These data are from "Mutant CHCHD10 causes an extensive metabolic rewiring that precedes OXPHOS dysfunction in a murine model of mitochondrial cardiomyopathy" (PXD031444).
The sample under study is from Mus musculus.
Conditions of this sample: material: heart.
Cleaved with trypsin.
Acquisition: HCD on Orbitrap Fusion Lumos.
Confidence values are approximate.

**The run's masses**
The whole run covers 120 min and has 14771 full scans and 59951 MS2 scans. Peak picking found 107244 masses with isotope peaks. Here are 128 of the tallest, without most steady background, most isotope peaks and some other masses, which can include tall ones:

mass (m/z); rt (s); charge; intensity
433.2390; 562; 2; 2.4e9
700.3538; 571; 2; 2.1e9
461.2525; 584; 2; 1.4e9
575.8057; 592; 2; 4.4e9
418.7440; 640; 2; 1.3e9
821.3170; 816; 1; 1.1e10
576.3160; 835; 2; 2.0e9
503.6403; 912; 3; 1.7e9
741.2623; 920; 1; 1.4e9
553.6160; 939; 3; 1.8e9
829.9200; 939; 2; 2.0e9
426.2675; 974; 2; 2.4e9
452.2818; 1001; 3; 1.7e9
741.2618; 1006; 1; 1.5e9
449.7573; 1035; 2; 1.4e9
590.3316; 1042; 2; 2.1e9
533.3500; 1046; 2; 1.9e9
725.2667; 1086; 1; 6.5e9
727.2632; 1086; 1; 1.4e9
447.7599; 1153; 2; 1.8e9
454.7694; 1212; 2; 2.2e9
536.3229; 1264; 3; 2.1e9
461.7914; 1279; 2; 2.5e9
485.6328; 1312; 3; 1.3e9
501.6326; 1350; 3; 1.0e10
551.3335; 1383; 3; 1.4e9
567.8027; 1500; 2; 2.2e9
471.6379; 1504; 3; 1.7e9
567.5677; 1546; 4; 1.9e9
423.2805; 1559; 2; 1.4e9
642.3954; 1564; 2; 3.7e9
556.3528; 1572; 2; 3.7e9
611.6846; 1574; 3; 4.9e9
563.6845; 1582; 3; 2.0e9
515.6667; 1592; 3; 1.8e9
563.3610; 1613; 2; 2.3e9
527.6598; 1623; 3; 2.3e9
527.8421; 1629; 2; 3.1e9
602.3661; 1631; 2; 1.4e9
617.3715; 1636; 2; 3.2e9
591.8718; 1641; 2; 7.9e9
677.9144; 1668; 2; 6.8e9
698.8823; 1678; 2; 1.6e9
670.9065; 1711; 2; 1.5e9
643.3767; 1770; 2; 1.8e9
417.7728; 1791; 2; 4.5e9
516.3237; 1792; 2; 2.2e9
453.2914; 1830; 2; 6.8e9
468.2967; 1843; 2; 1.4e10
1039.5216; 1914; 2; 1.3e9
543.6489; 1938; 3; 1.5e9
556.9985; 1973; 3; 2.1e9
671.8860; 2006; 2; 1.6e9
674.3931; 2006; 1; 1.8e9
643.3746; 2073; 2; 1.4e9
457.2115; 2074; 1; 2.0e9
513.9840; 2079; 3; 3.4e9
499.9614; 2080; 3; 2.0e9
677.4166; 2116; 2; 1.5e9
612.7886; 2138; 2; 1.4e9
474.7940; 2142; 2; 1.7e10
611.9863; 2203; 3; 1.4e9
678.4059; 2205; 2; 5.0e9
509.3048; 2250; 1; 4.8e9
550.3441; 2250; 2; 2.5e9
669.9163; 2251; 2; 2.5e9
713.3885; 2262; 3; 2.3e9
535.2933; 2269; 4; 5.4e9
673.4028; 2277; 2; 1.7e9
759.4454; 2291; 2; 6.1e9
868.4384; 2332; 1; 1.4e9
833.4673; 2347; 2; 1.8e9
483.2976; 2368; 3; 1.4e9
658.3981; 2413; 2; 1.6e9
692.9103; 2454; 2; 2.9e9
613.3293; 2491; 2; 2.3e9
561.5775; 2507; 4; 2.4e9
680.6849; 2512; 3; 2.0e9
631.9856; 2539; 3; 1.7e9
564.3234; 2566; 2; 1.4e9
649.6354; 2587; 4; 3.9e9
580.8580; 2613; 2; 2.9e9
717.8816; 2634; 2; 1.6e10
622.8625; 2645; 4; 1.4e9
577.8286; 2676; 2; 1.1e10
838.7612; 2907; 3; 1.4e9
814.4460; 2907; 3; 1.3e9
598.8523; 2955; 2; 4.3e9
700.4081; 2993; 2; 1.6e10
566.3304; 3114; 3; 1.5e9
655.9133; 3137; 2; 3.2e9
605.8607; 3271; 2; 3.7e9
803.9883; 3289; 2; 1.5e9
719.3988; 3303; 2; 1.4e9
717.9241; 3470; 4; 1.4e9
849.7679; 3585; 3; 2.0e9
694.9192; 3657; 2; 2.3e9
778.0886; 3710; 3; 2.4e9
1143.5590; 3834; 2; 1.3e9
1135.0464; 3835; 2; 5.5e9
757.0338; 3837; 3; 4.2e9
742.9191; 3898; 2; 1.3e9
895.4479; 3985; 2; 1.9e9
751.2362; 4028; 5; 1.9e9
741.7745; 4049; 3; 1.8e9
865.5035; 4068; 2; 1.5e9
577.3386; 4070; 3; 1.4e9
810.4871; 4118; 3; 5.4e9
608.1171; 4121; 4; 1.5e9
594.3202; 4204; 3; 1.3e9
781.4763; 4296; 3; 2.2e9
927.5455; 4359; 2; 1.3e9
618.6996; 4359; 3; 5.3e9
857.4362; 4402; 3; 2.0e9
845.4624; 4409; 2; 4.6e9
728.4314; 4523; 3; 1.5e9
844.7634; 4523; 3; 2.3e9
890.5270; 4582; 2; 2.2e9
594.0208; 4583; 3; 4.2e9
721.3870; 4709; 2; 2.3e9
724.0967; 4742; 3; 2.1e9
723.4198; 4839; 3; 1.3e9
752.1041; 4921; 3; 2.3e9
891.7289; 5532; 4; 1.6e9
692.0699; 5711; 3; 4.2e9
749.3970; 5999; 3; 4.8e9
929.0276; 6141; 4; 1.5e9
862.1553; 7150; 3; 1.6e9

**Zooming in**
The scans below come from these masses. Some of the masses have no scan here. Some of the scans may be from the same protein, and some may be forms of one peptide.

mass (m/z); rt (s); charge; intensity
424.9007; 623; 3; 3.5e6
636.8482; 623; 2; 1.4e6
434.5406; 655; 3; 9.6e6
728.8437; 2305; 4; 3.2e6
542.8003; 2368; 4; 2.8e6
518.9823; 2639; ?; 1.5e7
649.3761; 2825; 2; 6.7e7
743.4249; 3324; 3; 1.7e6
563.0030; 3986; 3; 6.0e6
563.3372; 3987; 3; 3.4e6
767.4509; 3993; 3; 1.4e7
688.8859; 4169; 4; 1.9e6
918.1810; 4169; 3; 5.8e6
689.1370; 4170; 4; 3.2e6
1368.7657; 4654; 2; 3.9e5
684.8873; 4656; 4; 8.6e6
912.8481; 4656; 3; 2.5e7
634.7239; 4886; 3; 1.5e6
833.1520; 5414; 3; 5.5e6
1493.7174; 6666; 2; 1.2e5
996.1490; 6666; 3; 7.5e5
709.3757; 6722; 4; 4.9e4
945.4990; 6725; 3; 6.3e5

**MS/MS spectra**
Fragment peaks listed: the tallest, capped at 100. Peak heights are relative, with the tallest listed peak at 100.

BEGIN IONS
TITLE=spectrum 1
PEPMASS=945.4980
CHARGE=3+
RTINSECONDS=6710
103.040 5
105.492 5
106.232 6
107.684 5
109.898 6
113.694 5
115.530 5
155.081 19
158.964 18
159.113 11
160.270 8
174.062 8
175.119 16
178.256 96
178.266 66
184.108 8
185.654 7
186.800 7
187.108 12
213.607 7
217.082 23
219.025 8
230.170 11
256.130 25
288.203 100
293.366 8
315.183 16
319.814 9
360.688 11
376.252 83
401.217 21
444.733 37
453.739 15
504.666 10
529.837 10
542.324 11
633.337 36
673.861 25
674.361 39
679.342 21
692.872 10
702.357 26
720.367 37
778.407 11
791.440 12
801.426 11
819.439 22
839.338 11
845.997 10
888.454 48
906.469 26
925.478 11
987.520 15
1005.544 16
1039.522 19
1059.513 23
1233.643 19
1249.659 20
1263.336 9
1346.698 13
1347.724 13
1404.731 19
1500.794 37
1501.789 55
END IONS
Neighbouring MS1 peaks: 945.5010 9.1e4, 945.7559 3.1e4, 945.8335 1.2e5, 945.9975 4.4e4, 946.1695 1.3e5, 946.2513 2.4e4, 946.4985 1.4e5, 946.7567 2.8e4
Marked peaks: 155.08 is PG internal | 159.11 is SV-CO internal | 175.12 is y1 | 187.11 is SV internal | 217.08 is DT internal | 256.13 is TPG internal | 288.20 is y2 | 376.25 is b1 | 633.34 is b3 | 673.86 is y11++ | 674.36 is y11++ isotope | 679.34 is y5 | 720.37 is b4 | 778.41 is y6 | 791.44 is a5 | 801.43 is y14++ | 819.44 is b5 | 888.45 is b6-H2O | 906.47 is b6 | 925.48 is y7 | 987.52 is b7-H2O | 1005.54 is b7 | 1039.52 is y8 | 1233.64 is b9 | 1249.66 is y10 | 1346.70 is y11 | 1500.79 is y13 | 1501.79 is y13 isotope
Putative peptide: (+304.21)-APC(+57.02)SVSVLDTPGPPINFVFEDIR (99%)
From: Titin (Ttn, A2ASS6)

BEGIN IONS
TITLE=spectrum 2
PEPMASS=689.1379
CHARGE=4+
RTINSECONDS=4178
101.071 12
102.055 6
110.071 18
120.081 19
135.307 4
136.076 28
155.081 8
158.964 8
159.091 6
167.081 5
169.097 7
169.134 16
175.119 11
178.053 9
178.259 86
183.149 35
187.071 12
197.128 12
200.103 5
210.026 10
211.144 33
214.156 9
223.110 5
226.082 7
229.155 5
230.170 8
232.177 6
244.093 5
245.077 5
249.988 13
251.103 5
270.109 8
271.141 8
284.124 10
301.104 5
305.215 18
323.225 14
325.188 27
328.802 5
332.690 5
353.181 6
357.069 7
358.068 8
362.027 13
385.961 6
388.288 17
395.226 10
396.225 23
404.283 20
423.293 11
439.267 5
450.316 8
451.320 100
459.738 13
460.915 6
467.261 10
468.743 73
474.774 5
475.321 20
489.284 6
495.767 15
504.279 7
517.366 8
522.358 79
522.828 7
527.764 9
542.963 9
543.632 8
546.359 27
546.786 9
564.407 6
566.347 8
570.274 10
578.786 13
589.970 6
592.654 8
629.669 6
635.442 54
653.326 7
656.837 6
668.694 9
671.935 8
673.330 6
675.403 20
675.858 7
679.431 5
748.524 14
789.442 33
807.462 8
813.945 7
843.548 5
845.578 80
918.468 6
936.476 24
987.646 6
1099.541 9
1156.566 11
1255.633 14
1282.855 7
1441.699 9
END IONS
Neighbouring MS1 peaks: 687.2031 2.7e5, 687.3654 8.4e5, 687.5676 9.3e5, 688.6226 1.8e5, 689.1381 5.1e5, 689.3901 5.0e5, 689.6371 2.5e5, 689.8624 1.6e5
Marked peaks: 101.07 is imm(Q) | 102.06 is imm(E) | 136.08 is imm(Y) | 271.14 is QAA internal | 284.12 is GEP internal | 305.22 is tag ion | 325.19 is PVQ internal | 396.23 is PVQA internal | 404.28 is b1 | 423.29 is y5++ | 451.32 is y1 | 467.26 is PVQAA internal | 475.32 is b2 | 522.36 is y2 | 546.36 is b3 | 635.44 is y3 | 675.40 is b4 | 748.52 is y4 | 789.44 is b5 | 845.58 is y5 | 918.47 is b6-H2O | 936.48 is b6 | 987.65 is y7 | 1099.54 is b7 | 1156.57 is b8 | 1255.63 is b9 | 1441.70 is b11
Putative peptide: (+304.21)-VAAENM(+15.99)YGVGEPVQAAPIIAK(+304.21) at M+1 (99%)
From: Titin (Ttn, A2ASS6)

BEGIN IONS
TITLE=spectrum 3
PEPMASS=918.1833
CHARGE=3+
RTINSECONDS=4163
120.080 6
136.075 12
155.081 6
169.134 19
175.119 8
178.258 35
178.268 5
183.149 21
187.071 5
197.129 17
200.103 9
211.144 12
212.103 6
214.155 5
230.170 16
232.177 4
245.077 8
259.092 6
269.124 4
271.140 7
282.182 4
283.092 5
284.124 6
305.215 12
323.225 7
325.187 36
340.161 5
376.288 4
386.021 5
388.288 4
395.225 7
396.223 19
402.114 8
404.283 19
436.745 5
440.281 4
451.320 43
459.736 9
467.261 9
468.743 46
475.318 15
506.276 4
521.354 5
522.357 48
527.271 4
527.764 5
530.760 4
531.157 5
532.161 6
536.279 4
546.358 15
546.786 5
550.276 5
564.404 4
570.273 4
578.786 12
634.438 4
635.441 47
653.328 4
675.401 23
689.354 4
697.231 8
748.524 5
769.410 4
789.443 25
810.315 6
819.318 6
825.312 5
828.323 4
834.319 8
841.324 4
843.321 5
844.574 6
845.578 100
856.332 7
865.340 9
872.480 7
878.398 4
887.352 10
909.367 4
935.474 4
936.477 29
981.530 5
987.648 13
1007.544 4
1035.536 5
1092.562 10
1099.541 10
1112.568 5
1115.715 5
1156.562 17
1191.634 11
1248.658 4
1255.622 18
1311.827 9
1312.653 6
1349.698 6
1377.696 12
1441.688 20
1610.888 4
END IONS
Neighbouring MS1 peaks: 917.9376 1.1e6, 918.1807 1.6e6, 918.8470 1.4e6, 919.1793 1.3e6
Marked peaks: 136.08 is imm(Y) | 169.13 is PV-CO internal | 183.15 is PI-CO internal | 187.07 is GE internal | 197.13 is PV internal | 200.10 is QA internal | 211.14 is PI internal | 271.14 is QAA internal | 282.18 is API internal | 284.12 is GEP internal | 305.22 is tag ion | 325.19 is PVQ internal | 376.29 is a1 | 396.22 is PVQA internal | 404.28 is b1 | 451.32 is y1 | 467.26 is PVQAA internal | 475.32 is b2 | 522.36 is y2 | 546.36 is b3 | 635.44 is y3 | 675.40 is b4 | 748.52 is y4 | 789.44 is b5 | 845.58 is y5 | 872.48 is b6-CH4SO | 936.48 is b6 | 987.65 is y7 | 1035.54 is b7-CH4SO | 1092.56 is b8-CH4SO | 1099.54 is b7 | 1115.72 is y8 | 1156.56 is b8 | 1191.63 is b9-CH4SO | 1248.66 is b10-CH4SO | 1255.62 is b9 | 1311.83 is y10 | 1312.65 is b10 | 1377.70 is b11-CH4SO | 1441.69 is b11
Putative peptide: (+304.21)-VAAENM(+15.99)YGVGEPVQAAPIIAK(+304.21) (99%)
From: Titin (Ttn, A2ASS6)

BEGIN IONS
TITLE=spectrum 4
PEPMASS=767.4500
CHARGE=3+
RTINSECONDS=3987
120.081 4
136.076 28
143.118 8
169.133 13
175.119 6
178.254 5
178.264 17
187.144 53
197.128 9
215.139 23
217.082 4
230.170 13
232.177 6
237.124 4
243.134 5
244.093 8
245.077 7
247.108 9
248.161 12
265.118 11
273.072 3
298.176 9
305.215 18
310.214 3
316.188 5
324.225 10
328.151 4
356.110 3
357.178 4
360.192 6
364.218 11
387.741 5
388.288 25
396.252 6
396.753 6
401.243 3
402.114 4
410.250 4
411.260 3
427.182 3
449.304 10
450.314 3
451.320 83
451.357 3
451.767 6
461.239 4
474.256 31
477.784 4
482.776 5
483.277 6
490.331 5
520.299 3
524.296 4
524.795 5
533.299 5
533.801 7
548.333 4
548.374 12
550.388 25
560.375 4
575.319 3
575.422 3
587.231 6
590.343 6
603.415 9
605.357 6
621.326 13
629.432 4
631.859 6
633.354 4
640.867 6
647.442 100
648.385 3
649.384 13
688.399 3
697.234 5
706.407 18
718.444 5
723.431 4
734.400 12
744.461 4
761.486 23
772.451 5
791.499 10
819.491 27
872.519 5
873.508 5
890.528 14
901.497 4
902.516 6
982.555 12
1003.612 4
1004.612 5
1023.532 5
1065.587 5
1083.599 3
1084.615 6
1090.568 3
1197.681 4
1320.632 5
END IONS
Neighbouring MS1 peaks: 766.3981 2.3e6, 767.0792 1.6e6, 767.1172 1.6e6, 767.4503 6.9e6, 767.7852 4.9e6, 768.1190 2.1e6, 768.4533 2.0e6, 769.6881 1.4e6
Marked peaks: 136.08 is imm(Y) | 169.13 is PV-CO internal | 187.14 is TL-CO internal | 197.13 is PV internal | 215.14 is TL internal | 217.08 is b2 | 237.12 is YT-CO internal | 243.13 is LE internal | 244.09 is EN internal | 247.11 is YT-H2O internal | 265.12 is YT internal | 305.22 is tag ion | 316.19 is b3-H2O++ | 324.23 is y3++ | 357.18 is LEN internal | 401.24 is b5-H2O++ | 410.25 is b5++ | 451.32 is y1 | 482.78 is b6-H2O++ | 490.33 is K(+304.21)G internal | 533.30 is b7-H2O++ | 548.33 is DK(+304.21) internal | 550.39 is y2 | 603.42 is K(+304.21)GI internal | 605.36 is DK(+304.21)G internal | 629.43 is y3-H2O | 647.44 is y3 | 649.38 is b3 | 688.40 is b4-H2O | 706.41 is b4 | 718.44 is DK(+304.21)GI internal | 744.46 is y4-NH3 | 761.49 is y4 | 791.50 is a5 | 819.49 is b5 | 872.52 is y5-H2O | 873.51 is y5-NH3 | 890.53 is y5 | 982.56 is b6 | 1003.61 is y6 | 1065.59 is b7-H2O | 1083.60 is b7
Putative peptide: TDK(+304.21)GIYTLTLENPVK(+304.21) (99%)
From: Titin (Ttn, A2ASS6)

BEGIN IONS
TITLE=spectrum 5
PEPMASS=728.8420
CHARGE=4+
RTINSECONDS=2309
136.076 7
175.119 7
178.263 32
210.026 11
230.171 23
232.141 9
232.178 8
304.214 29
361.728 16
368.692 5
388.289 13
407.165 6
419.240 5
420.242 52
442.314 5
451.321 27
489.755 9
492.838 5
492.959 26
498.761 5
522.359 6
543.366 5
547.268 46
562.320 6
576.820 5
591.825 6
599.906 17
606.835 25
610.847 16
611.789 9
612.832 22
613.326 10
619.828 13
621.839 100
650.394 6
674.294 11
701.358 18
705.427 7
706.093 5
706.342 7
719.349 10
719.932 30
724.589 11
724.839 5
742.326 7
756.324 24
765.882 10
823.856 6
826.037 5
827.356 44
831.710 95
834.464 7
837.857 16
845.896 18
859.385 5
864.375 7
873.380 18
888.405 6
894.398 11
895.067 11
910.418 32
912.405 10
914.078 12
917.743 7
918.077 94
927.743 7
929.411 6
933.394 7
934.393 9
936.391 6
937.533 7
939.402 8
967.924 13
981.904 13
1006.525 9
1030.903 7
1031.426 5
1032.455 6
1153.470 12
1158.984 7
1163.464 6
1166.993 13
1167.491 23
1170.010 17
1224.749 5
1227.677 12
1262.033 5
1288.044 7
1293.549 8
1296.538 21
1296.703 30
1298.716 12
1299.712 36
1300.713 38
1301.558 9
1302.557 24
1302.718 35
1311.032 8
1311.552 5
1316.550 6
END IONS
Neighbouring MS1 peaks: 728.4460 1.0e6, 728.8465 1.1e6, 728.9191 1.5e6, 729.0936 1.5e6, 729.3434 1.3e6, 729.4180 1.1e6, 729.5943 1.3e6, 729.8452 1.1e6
Marked peaks: 136.08 is imm(Y) | 304.21 is y2++ | 361.73 is y3++ | 368.69 is b3++ | 420.24 is b1 | 451.32 is y1 | 489.76 is b5++ | 547.27 is b6++ | 611.79 is b7++ | 619.83 is y8++ | 701.36 is y9++ | 705.43 is y3-NH3 | 719.35 is b3-NH3 | 724.59 is p-NH3++++ | 724.84 is p-NH3++++ isotope | 756.32 is b9++ | 765.88 is y10++ | 831.71 is y17+++ | 834.46 is y4-NH3 | 837.86 is b10++ | 845.90 is y11++ | 864.38 is b11-H2O++ | 873.38 is b11++ | 910.42 is y12++ | 967.92 is y13++ | 981.90 is b13++ | 1032.46 is y14++ | 1153.47 is b16++
Putative peptide: (+304.21)-DC(+57.02)RLEDEC(+57.02)EYAC(+57.02)GVEDRK(+304.21) (99%)
From: Titin (Ttn, A2ASS6)

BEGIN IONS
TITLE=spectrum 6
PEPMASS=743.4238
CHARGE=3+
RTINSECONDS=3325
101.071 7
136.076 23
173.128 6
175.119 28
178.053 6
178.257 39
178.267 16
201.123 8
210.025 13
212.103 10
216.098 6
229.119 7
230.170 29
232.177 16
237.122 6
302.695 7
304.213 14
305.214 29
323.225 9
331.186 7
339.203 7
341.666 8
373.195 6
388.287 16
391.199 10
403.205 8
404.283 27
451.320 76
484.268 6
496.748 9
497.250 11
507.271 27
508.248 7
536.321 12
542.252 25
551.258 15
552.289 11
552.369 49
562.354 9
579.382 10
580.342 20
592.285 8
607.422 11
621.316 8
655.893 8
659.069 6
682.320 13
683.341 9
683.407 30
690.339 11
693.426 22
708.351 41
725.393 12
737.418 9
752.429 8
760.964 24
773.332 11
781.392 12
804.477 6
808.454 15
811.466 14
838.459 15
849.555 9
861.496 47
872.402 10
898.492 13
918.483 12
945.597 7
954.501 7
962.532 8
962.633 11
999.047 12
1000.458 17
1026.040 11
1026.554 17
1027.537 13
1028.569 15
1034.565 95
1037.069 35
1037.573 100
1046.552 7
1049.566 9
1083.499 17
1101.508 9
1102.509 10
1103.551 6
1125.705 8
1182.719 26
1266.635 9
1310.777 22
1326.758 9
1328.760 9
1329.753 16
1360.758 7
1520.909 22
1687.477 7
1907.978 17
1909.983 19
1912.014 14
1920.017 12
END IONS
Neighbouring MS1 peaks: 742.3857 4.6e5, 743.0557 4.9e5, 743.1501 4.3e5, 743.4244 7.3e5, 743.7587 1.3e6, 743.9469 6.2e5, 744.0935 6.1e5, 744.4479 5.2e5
Marked peaks: 101.07 is imm(Q) | 136.08 is imm(Y) | 175.12 is y1 | 304.21 is y2++ | 305.21 is tag ion | 339.20 is PIQ internal | 507.27 is b2 | 607.42 is y2 | 621.32 is b4 | 655.89 is y8++ | 690.34 is b5-H2O | 708.35 is b5 | 737.42 is p-H2O+++ | 760.96 is y10++ | 804.48 is y11++ | 849.56 is y4 | 861.50 is y13++ | 918.48 is b7 | 945.60 is y5-NH3 | 962.63 is y5 | 1046.55 is b8 | 1103.55 is b9 | 1125.71 is y6 | 1182.72 is y7 | 1266.64 is b10 | 1310.78 is y8 | 1520.91 is y10
Putative peptide: (+304.21)-SDGGSPIQGYIIEK(+304.21)R (99%)
From: Titin (Ttn, A2ASS6)
Further peaks fit a co-eluting peptide: (+304.21)-FAGIDGTSTYASGDQK(+304.21) (3+), giving 451.32 is y1 | 579.38 is y2 | 580.34 is b3 | 693.43 is b4 | 808.45 is b5 | 838.46 is y5

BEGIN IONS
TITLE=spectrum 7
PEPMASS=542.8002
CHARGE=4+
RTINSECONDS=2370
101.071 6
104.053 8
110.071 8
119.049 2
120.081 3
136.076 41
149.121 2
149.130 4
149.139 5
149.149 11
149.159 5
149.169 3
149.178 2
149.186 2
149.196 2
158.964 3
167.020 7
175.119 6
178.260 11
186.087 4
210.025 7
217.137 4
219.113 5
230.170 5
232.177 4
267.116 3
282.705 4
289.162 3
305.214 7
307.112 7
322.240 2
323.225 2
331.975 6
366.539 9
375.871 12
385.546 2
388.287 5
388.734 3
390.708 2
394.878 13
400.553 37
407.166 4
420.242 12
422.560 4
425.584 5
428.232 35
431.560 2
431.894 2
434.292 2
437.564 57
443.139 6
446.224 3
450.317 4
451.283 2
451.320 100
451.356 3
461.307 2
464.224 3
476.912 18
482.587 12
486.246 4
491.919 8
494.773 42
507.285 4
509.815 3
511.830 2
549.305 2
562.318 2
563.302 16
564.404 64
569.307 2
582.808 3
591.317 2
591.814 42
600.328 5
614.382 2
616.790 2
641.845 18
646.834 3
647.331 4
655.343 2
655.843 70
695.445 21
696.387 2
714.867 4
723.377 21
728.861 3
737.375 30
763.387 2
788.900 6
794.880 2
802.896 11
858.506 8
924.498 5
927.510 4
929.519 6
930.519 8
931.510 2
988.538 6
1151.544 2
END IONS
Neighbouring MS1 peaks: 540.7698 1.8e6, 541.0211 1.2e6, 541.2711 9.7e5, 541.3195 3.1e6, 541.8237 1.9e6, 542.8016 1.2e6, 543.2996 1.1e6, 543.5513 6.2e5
Marked peaks: 101.07 is imm(Q) | 104.05 is imm(M) | 110.07 is imm(H) | 136.08 is imm(Y) | 186.09 is GQ internal | 282.71 is y2++ | 305.21 is tag ion | 375.87 is b7+++ | 388.73 is b4++ | 394.88 is b8+++ | 407.17 is PDHG internal | 420.24 is b1 | 434.29 is y1-NH3 | 437.56 is b9+++ | 451.32 is y1 | 491.92 is b10+++ | 494.77 is b6++ | 563.30 is b7++ | 564.40 is y2 | 582.81 is b8-H2O++ | 591.81 is b8++ | 646.83 is b9-H2O++ | 647.33 is b9-NH3++ | 655.84 is b9++ | 695.45 is y3 | 728.86 is b10-NH3++ | 737.38 is b10++ | 802.90 is b11++ | 858.51 is y4 | 988.54 is b6
Putative peptide: (+304.21)-DSLRPDHGQYMIK(+304.21) (99%)
From: Titin (Ttn, A2ASS6)

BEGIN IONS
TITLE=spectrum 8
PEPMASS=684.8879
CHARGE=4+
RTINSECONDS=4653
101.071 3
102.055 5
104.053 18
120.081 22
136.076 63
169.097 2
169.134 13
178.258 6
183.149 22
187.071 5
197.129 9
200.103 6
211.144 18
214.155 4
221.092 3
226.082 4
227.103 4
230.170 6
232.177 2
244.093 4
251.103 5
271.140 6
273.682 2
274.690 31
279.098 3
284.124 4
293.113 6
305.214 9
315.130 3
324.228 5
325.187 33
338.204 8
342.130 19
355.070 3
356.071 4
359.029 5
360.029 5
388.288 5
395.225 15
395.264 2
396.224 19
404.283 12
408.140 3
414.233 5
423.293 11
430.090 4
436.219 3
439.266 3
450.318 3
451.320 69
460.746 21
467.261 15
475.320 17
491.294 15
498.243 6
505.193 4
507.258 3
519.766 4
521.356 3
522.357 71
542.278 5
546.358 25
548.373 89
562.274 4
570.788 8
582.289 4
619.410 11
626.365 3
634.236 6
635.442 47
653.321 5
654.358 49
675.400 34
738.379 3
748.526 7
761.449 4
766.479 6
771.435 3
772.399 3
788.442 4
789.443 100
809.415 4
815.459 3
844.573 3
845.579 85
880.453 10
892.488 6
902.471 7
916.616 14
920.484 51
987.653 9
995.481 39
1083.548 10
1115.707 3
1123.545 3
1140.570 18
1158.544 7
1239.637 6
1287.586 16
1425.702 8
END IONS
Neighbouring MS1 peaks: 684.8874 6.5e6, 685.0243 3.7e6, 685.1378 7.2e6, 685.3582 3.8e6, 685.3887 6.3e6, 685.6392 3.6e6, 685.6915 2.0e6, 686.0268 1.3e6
Compared with scan 3, this peptide measures about 16.01 Da lighter. Recurring here: scan 3's b5, y1, y2, y3, y4, y5, y7 and y8. Moved by the same mass: scan 3's b6 to 920.48, b7 to 1083.55, b8 to 1140.57, b9 to 1239.64, b11 to 1425.70.
Marked peaks: 101.07 is imm(Q) | 102.06 is imm(E) | 104.05 is imm(M) | 136.08 is imm(Y) | 169.10 is AP internal | 169.13 is PV-CO internal | 183.15 is PI-CO internal | 187.07 is GE internal | 197.13 is PV internal | 200.10 is QA internal | 211.14 is PI internal | 221.09 is YG internal | 226.08 is EN-H2O internal | 227.10 is EP internal | 244.09 is EN internal | 271.14 is QAA internal | 284.12 is GEP internal | 305.21 is tag ion | 315.13 is AEN internal | 324.23 is PII internal | 325.19 is PVQ internal | 395.26 is APII internal | 396.22 is PVQA internal | 404.28 is b1 | 423.29 is y5++ | 451.32 is y1 | 467.26 is PVQAA internal | 475.32 is b2 | 522.36 is y2 | 546.36 is b3 | 635.44 is y3 | 675.40 is b4 | 748.53 is y4 | 761.45 is a5 | 771.44 is b5-H2O | 789.44 is b5 | 845.58 is y5 | 892.49 is a6 | 902.47 is b6-H2O | 916.62 is y6 | 920.48 is b6 | 987.65 is y7 | 1083.55 is b7 | 1115.71 is y8 | 1123.55 is b8-NH3 | 1140.57 is b8 | 1239.64 is b9 | 1425.70 is b11
Putative peptide: (+304.21)-VAAENMYGVGEPVQAAPIIAK(+304.21) (99%)
From: Titin (Ttn, A2ASS6)

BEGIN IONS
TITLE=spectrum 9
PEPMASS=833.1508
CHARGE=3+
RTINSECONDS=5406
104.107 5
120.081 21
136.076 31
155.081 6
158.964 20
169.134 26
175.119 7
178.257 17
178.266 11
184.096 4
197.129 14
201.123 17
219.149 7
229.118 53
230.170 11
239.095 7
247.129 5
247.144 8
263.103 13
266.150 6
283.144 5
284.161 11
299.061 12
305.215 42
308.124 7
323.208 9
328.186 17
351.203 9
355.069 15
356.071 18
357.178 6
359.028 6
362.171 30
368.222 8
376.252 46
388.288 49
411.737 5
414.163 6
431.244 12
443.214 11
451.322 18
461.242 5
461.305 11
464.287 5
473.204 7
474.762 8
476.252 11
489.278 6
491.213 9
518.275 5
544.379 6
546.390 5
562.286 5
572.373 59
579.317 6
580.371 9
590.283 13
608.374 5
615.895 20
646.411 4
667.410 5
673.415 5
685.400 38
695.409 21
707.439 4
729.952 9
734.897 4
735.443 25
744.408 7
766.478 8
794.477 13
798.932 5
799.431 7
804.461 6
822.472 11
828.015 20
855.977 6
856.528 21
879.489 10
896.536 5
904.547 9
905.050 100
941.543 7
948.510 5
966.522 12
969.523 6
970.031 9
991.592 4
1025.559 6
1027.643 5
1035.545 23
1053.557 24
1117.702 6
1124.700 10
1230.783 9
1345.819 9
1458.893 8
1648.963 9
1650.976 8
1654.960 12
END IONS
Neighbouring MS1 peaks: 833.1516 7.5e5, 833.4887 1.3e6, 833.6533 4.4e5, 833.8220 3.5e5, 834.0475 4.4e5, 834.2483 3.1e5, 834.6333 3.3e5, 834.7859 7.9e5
Marked peaks: 120.08 is imm(F) | 175.12 is y1 | 201.12 is a2 | 229.12 is b2 | 305.22 is tag ion | 328.19 is b3 | 351.20 is VPGP internal | 362.17 is VFD internal | 461.24 is VFDV internal | 464.29 is PGPVL internal | 489.28 is y4 | 491.21 is EVFD internal | 562.29 is a5 | 579.32 is PGPVLD internal | 590.28 is b5 | 615.90 is y8++ | 673.42 is y9++ | 685.40 is y6 | 729.95 is y10++ | 828.02 is y12++ | 856.53 is y13++ | 896.54 is y14-NH3++ | 905.05 is y14++ | 1117.70 is y7 | 1230.78 is y8 | 1345.82 is y9 | 1458.89 is y10
Putative peptide: VEVFDVPGPVLDLK(+304.21)PVVTNR (99%)
From: Titin (Ttn, A2ASS6)

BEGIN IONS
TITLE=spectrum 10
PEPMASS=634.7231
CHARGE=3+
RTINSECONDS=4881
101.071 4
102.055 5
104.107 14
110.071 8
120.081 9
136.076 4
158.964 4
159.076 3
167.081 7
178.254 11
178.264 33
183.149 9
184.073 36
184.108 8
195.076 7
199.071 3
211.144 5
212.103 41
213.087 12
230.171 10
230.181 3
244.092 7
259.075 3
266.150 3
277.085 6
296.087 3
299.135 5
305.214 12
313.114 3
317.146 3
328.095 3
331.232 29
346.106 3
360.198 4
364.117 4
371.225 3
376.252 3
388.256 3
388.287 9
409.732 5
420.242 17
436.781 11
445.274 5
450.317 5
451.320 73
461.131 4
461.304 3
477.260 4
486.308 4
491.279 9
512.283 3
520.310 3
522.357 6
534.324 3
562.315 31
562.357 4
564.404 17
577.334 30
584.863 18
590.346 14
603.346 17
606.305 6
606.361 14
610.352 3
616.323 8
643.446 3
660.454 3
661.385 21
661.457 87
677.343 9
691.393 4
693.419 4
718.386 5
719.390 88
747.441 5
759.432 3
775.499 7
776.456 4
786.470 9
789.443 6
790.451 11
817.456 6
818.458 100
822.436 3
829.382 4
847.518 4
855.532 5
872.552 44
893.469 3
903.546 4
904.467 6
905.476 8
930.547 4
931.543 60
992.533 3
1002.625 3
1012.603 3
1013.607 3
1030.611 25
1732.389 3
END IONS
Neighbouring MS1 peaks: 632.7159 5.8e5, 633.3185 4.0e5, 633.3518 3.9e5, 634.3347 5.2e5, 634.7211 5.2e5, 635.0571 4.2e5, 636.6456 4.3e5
Marked peaks: 102.06 is imm(E) | 183.15 is PI-CO internal | 184.11 is PN-CO internal | 211.14 is PI internal | 212.10 is PN internal | 305.21 is tag ion | 331.23 is y3++ | 388.26 is y4++ | 420.24 is b1 | 436.78 is y5++ | 451.32 is y1 | 477.26 is b2 | 562.36 is a3 | 564.40 is y2 | 590.35 is b3 | 643.45 is y3-H2O | 661.46 is y3 | 691.39 is a4 | 719.39 is b4 | 775.50 is y4 | 818.46 is b5 | 855.53 is y5-NH3 | 872.55 is y5 | 903.55 is a6 | 931.54 is b6 | 1012.60 is b7-H2O | 1013.61 is b7-H2O isotope | 1030.61 is b7
Putative peptide: (+304.21)-DGLEVIVPNPIK(+304.21) (99%)
From: Titin (Ttn, A2ASS6)

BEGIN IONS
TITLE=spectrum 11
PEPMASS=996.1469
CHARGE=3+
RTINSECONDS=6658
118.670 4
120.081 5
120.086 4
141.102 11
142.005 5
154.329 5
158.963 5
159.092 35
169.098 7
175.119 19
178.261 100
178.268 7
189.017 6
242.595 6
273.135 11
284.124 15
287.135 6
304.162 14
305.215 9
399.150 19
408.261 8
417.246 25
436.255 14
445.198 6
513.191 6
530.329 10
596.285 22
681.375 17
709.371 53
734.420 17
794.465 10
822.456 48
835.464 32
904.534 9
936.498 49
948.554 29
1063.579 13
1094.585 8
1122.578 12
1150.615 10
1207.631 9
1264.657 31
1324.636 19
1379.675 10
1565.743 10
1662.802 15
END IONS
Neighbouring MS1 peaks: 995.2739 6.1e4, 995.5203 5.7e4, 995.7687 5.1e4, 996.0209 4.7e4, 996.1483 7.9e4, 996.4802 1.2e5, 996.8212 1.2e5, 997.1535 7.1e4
Marked peaks: 120.08 is imm(F) | 141.10 is PA-CO internal | 159.09 is imm(W) | 169.10 is PA internal | 175.12 is y1 | 284.12 is DPA internal | 287.14 is y2-NH3 | 304.16 is y2 | 305.22 is tag ion | 399.15 is DPAD internal | 408.26 is a1 | 417.25 is y3 | 436.26 is b1 | 513.19 is PADDGG internal | 530.33 is y4 | 596.29 is b2 | 681.38 is a3 | 709.37 is b3 | 734.42 is y6 | 794.47 is a4 | 822.46 is b4 | 835.46 is y7 | 936.50 is b5 | 948.55 is y8 | 1063.58 is y9 | 1094.59 is a6 | 1122.58 is b6 | 1150.62 is y10 | 1207.63 is y11 | 1264.66 is y12 | 1324.64 is b8 | 1379.68 is y13 | 1565.74 is y15 | 1662.80 is y16
Putative peptide: (+304.21)-MC(+57.02)LLNWSDPADDGGSDITGFIIER (99%)
From: Titin (Ttn, A2ASS6)

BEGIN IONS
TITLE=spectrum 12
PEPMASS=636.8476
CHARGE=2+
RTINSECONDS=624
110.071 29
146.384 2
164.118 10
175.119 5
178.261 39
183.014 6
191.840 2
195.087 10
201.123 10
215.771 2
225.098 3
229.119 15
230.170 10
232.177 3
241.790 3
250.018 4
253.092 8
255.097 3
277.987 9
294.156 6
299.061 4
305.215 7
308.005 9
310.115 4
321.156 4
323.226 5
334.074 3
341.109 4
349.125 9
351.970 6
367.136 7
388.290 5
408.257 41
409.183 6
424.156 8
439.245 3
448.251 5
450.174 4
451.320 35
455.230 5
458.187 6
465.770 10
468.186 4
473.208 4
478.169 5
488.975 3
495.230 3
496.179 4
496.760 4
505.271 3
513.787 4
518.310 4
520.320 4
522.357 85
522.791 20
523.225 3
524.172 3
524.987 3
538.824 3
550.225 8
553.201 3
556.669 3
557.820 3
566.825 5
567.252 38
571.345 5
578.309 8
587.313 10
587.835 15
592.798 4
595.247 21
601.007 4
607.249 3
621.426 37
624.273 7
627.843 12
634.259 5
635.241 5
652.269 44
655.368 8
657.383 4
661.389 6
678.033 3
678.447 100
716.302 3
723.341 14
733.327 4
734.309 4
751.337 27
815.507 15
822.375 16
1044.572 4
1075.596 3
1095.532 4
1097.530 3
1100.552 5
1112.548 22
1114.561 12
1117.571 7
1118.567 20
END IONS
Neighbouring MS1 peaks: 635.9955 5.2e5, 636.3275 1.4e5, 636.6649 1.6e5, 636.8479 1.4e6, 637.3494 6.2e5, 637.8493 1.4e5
Marked peaks: 110.07 is imm(H) | 195.09 is HG internal | 201.12 is a2 | 225.10 is DH-CO internal | 229.12 is b2 | 253.09 is DH internal | 294.16 is HGV internal | 305.22 is tag ion | 310.12 is DHG internal | 367.14 is NDH internal | 408.26 is y5++ | 409.18 is DHGV internal | 424.16 is NDHG internal | 451.32 is y1 | 458.19 is b4 | 465.77 is y6++ | 496.18 is ENDH internal | 513.79 is y7-H2O++ | 522.36 is y2 | 522.79 is y7++ | 567.25 is a5 | 578.31 is y8-H2O++ | 587.31 is y8++ | 595.25 is b5 | 621.43 is y3 | 624.27 is a6 | 627.84 is p-H2O++ | 634.26 is b6-H2O | 635.24 is b6-NH3 | 652.27 is b6 | 678.45 is y4 | 723.34 is a7 | 733.33 is b7-H2O | 734.31 is b7-NH3 | 751.34 is b7 | 815.51 is y5 | 822.38 is b8 | 1044.57 is y7
Putative peptide: VENDHGVAK(+304.21) (99%)
From: Titin (Ttn, A2ASS6)

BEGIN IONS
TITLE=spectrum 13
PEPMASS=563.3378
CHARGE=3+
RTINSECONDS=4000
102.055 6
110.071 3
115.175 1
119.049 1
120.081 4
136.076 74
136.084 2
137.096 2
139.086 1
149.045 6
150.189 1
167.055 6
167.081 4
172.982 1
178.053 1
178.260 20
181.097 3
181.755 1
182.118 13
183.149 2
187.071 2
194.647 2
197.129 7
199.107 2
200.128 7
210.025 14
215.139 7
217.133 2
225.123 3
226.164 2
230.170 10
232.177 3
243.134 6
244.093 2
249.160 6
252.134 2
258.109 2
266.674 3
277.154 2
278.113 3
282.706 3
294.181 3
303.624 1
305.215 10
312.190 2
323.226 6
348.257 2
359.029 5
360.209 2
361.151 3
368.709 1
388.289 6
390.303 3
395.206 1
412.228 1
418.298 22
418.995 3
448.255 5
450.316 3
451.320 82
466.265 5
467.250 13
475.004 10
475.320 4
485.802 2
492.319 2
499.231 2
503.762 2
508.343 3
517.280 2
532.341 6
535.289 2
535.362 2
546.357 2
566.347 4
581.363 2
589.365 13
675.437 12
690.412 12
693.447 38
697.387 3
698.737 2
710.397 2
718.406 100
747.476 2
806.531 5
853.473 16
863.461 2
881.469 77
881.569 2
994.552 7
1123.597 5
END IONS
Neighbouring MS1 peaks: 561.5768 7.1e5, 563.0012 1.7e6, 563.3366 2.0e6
Marked peaks: 102.06 is imm(E) | 136.08 is imm(Y) | 187.07 is GE internal | 215.14 is IE-CO internal | 225.12 is IE-H2O internal | 226.16 is y1++ | 243.13 is IE internal | 244.09 is GGE internal | 249.16 is YI-CO internal | 277.15 is YI internal | 282.71 is y2++ | 305.22 is tag ion | 390.30 is a1 | 418.30 is b1 | 451.32 is y1 | 475.32 is b2 | 532.34 is b3 | 589.37 is b4 | 675.44 is y3-H2O | 690.41 is a5 | 693.45 is y3 | 718.41 is b5 | 806.53 is y4 | 853.47 is a6 | 863.46 is b6-H2O | 881.47 is b6 | 994.55 is b7 | 1123.60 is b8
Putative peptide: (+304.21)-IGGGEYIELK(+304.21) at M+1 (99%)
From: Titin (Ttn, A2ASS6)

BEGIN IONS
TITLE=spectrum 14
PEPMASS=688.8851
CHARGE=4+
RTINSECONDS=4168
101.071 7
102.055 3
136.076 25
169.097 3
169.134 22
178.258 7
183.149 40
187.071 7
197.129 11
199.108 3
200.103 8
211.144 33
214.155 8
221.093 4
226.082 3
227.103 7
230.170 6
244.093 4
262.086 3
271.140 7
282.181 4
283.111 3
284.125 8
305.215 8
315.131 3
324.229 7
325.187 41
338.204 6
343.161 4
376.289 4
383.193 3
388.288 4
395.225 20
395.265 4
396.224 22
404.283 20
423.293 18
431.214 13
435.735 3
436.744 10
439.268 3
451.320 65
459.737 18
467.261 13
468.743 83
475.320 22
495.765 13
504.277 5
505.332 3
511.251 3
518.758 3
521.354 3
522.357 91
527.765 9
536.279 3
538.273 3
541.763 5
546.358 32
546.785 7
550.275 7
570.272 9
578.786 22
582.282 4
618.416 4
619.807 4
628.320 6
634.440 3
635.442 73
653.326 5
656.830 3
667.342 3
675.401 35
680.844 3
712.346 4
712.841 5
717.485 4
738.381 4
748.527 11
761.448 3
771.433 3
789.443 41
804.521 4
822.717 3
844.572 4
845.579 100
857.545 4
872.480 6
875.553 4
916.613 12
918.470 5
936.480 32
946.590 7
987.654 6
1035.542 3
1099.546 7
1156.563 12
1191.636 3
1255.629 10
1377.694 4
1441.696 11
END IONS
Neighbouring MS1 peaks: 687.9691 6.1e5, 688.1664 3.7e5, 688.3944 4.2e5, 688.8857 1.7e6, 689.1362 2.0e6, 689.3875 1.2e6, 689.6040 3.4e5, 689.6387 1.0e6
Same neutral mass as scan 3, at another charge and at about the same time. Shared peaks include scan 3's b9, b11, y1, y2, y3, y4, y5 and y7.
Marked peaks: 101.07 is imm(Q) | 102.06 is imm(E) | 136.08 is imm(Y) | 169.10 is AP internal | 169.13 is PV-CO internal | 183.15 is PI-CO internal | 187.07 is GE internal | 197.13 is PV internal | 199.11 is EP-CO internal | 200.10 is QA internal | 211.14 is PI internal | 221.09 is YG internal | 226.08 is EN-H2O internal | 227.10 is EP internal | 244.09 is EN internal | 262.09 is NM(+15.99) internal | 271.14 is QAA internal | 282.18 is API internal | 284.13 is GEP internal | 305.22 is tag ion | 315.13 is AEN internal | 324.23 is PII internal | 325.19 is PVQ internal | 343.16 is GVGE internal | 376.29 is a1 | 383.19 is VGEP internal | 395.27 is APII internal | 396.22 is PVQA internal | 404.28 is b1 | 423.29 is y5++ | 451.32 is y1 | 467.26 is PVQAA internal | 475.32 is b2 | 505.33 is y2-NH3 | 522.36 is y2 | 546.36 is b3 | 618.42 is y3-NH3 | 635.44 is y3 | 675.40 is b4 | 748.53 is y4 | 761.45 is a5 | 771.43 is b5-H2O | 789.44 is b5 | 845.58 is y5 | 872.48 is b6-CH4SO | 916.61 is y6 | 918.47 is b6-H2O | 936.48 is b6 | 987.65 is y7 | 1035.54 is b7-CH4SO | 1099.55 is b7 | 1156.56 is b8 | 1191.64 is b9-CH4SO | 1255.63 is b9 | 1377.69 is b11-CH4SO | 1441.70 is b11
Putative peptide: (+304.21)-VAAENM(+15.99)YGVGEPVQAAPIIAK(+304.21) (99%)
From: Titin (Ttn, A2ASS6)

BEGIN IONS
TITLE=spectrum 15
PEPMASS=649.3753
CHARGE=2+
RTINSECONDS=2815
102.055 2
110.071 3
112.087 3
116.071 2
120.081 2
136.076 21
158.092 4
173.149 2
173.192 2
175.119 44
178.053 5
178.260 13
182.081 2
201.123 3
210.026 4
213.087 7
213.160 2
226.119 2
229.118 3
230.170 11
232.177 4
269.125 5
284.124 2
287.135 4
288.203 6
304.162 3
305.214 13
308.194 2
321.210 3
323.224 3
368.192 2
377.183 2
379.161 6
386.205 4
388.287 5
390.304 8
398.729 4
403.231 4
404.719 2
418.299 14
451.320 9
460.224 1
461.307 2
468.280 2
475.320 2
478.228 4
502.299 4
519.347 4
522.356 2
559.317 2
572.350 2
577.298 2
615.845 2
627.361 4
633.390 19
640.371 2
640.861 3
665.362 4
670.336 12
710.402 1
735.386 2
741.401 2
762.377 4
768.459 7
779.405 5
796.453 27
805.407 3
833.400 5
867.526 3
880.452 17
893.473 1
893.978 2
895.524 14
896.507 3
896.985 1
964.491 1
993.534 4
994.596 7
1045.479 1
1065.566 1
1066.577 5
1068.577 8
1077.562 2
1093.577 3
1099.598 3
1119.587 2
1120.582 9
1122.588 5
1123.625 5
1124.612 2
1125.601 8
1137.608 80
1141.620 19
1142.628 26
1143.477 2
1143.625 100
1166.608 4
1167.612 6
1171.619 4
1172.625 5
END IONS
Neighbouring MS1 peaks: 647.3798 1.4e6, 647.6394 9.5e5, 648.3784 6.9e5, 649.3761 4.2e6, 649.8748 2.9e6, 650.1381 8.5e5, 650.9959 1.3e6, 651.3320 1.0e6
Marked peaks: 102.06 is imm(E) | 112.09 is imm(R-NH3) | 136.08 is imm(Y) | 158.09 is y1-NH3 | 175.12 is y1 | 287.14 is y2-NH3 | 304.16 is y2 | 305.21 is tag ion | 377.18 is NYV internal | 379.16 is TNY internal | 386.21 is y3-NH3 | 390.30 is a1 | 403.23 is y3 | 418.30 is b1 | 478.23 is TNYV internal | 502.30 is y4 | 519.35 is b2 | 633.39 is b3 | 640.37 is p-H2O++ | 640.86 is p-NH3++ | 665.36 is y5 | 762.38 is y6-NH3 | 768.46 is a4 | 779.41 is y6 | 796.45 is b4 | 867.53 is a5 | 880.45 is y7 | 895.52 is b5 | 994.60 is b6 | 1123.63 is b7
Putative peptide: (+304.21)-ITNYVVER (99%)
From: Titin (Ttn, A2ASS6)

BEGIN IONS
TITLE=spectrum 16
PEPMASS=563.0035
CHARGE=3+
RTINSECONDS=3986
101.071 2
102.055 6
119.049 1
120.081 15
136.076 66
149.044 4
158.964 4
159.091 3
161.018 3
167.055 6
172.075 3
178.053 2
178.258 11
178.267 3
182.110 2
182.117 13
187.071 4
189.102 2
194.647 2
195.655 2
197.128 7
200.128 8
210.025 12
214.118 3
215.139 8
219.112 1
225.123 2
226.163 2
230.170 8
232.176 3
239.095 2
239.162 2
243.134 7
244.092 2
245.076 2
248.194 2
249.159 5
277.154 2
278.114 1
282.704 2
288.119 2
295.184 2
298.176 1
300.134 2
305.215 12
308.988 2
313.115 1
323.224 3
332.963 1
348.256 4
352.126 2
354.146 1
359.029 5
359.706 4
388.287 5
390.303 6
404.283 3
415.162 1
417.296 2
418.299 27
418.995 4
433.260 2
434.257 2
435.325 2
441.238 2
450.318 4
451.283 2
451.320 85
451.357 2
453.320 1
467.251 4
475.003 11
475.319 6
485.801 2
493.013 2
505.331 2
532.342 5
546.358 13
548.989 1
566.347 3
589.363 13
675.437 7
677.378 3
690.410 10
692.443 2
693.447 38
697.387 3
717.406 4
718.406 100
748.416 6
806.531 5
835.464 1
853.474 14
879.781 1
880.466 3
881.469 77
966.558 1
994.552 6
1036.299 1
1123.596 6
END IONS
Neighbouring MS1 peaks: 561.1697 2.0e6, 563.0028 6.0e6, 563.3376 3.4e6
Marked peaks: 102.06 is imm(E) | 136.08 is imm(Y) | 187.07 is GE internal | 215.14 is IE-CO internal | 225.12 is IE-H2O internal | 226.16 is y1++ | 243.13 is IE internal | 244.09 is GGE internal | 249.16 is YI-CO internal | 277.15 is YI internal | 282.70 is y2++ | 305.22 is tag ion | 390.30 is a1 | 418.30 is b1 | 451.32 is y1 | 475.32 is b2 | 532.34 is b3 | 589.36 is b4 | 675.44 is y3-H2O | 690.41 is a5 | 693.45 is y3 | 718.41 is b5 | 806.53 is y4 | 853.47 is a6 | 881.47 is b6 | 966.56 is a7 | 994.55 is b7 | 1123.60 is b8
Putative peptide: (+304.21)-IGGGEYIELK(+304.21) (99%)
From: Titin (Ttn, A2ASS6)

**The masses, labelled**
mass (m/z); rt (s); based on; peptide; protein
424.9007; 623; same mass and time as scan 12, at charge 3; VENDHGVAK(+304.21); Ttn
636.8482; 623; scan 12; VENDHGVAK(+304.21); Ttn
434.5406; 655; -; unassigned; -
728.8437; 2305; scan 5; (+304.21)-DC(+57.02)RLEDEC(+57.02)EYAC(+57.02)GVEDRK(+304.21); Ttn
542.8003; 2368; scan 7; (+304.21)-DSLRPDHGQYMIK(+304.21); Ttn
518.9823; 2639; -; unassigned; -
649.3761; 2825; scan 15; (+304.21)-ITNYVVER; Ttn
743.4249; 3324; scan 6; (+304.21)-SDGGSPIQGYIIEK(+304.21)R; Ttn
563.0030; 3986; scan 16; (+304.21)-IGGGEYIELK(+304.21); Ttn
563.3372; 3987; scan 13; (+304.21)-IGGGEYIELK(+304.21) at M+1; Ttn
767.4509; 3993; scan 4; TDK(+304.21)GIYTLTLENPVK(+304.21); Ttn
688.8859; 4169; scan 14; (+304.21)-VAAENM(+15.99)YGVGEPVQAAPIIAK(+304.21); Ttn
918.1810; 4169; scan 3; (+304.21)-VAAENM(+15.99)YGVGEPVQAAPIIAK(+304.21); Ttn
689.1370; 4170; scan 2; (+304.21)-VAAENM(+15.99)YGVGEPVQAAPIIAK(+304.21) at M+1; Ttn
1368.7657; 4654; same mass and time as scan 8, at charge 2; (+304.21)-VAAENMYGVGEPVQAAPIIAK(+304.21); Ttn
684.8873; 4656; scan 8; (+304.21)-VAAENMYGVGEPVQAAPIIAK(+304.21); Ttn
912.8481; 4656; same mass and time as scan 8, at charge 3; (+304.21)-VAAENMYGVGEPVQAAPIIAK(+304.21); Ttn
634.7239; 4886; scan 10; (+304.21)-DGLEVIVPNPIK(+304.21); Ttn
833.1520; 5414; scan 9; VEVFDVPGPVLDLK(+304.21)PVVTNR; Ttn
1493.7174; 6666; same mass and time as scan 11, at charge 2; (+304.21)-MC(+57.02)LLNWSDPADDGGSDITGFIIER; Ttn
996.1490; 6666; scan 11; (+304.21)-MC(+57.02)LLNWSDPADDGGSDITGFIIER; Ttn
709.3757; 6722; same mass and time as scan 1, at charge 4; (+304.21)-APC(+57.02)SVSVLDTPGPPINFVFEDIR; Ttn
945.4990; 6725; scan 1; (+304.21)-APC(+57.02)SVSVLDTPGPPINFVFEDIR; Ttn

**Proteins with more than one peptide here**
- Scans 1, 2, 3, 4, 5, 6, 7, 8, 9, 10, 11, 12, 13, 14, 15 and 16: 12 peptides of Titin (Ttn, A2ASS6). These scans cover residues 14672-14689, 15191-15202, 15249-15263, 15604-15611, 15646-15666, 16348-16357, 16559-16603, 16980-16999, 17001-17024 and 17109-17123 of its 35213 residues.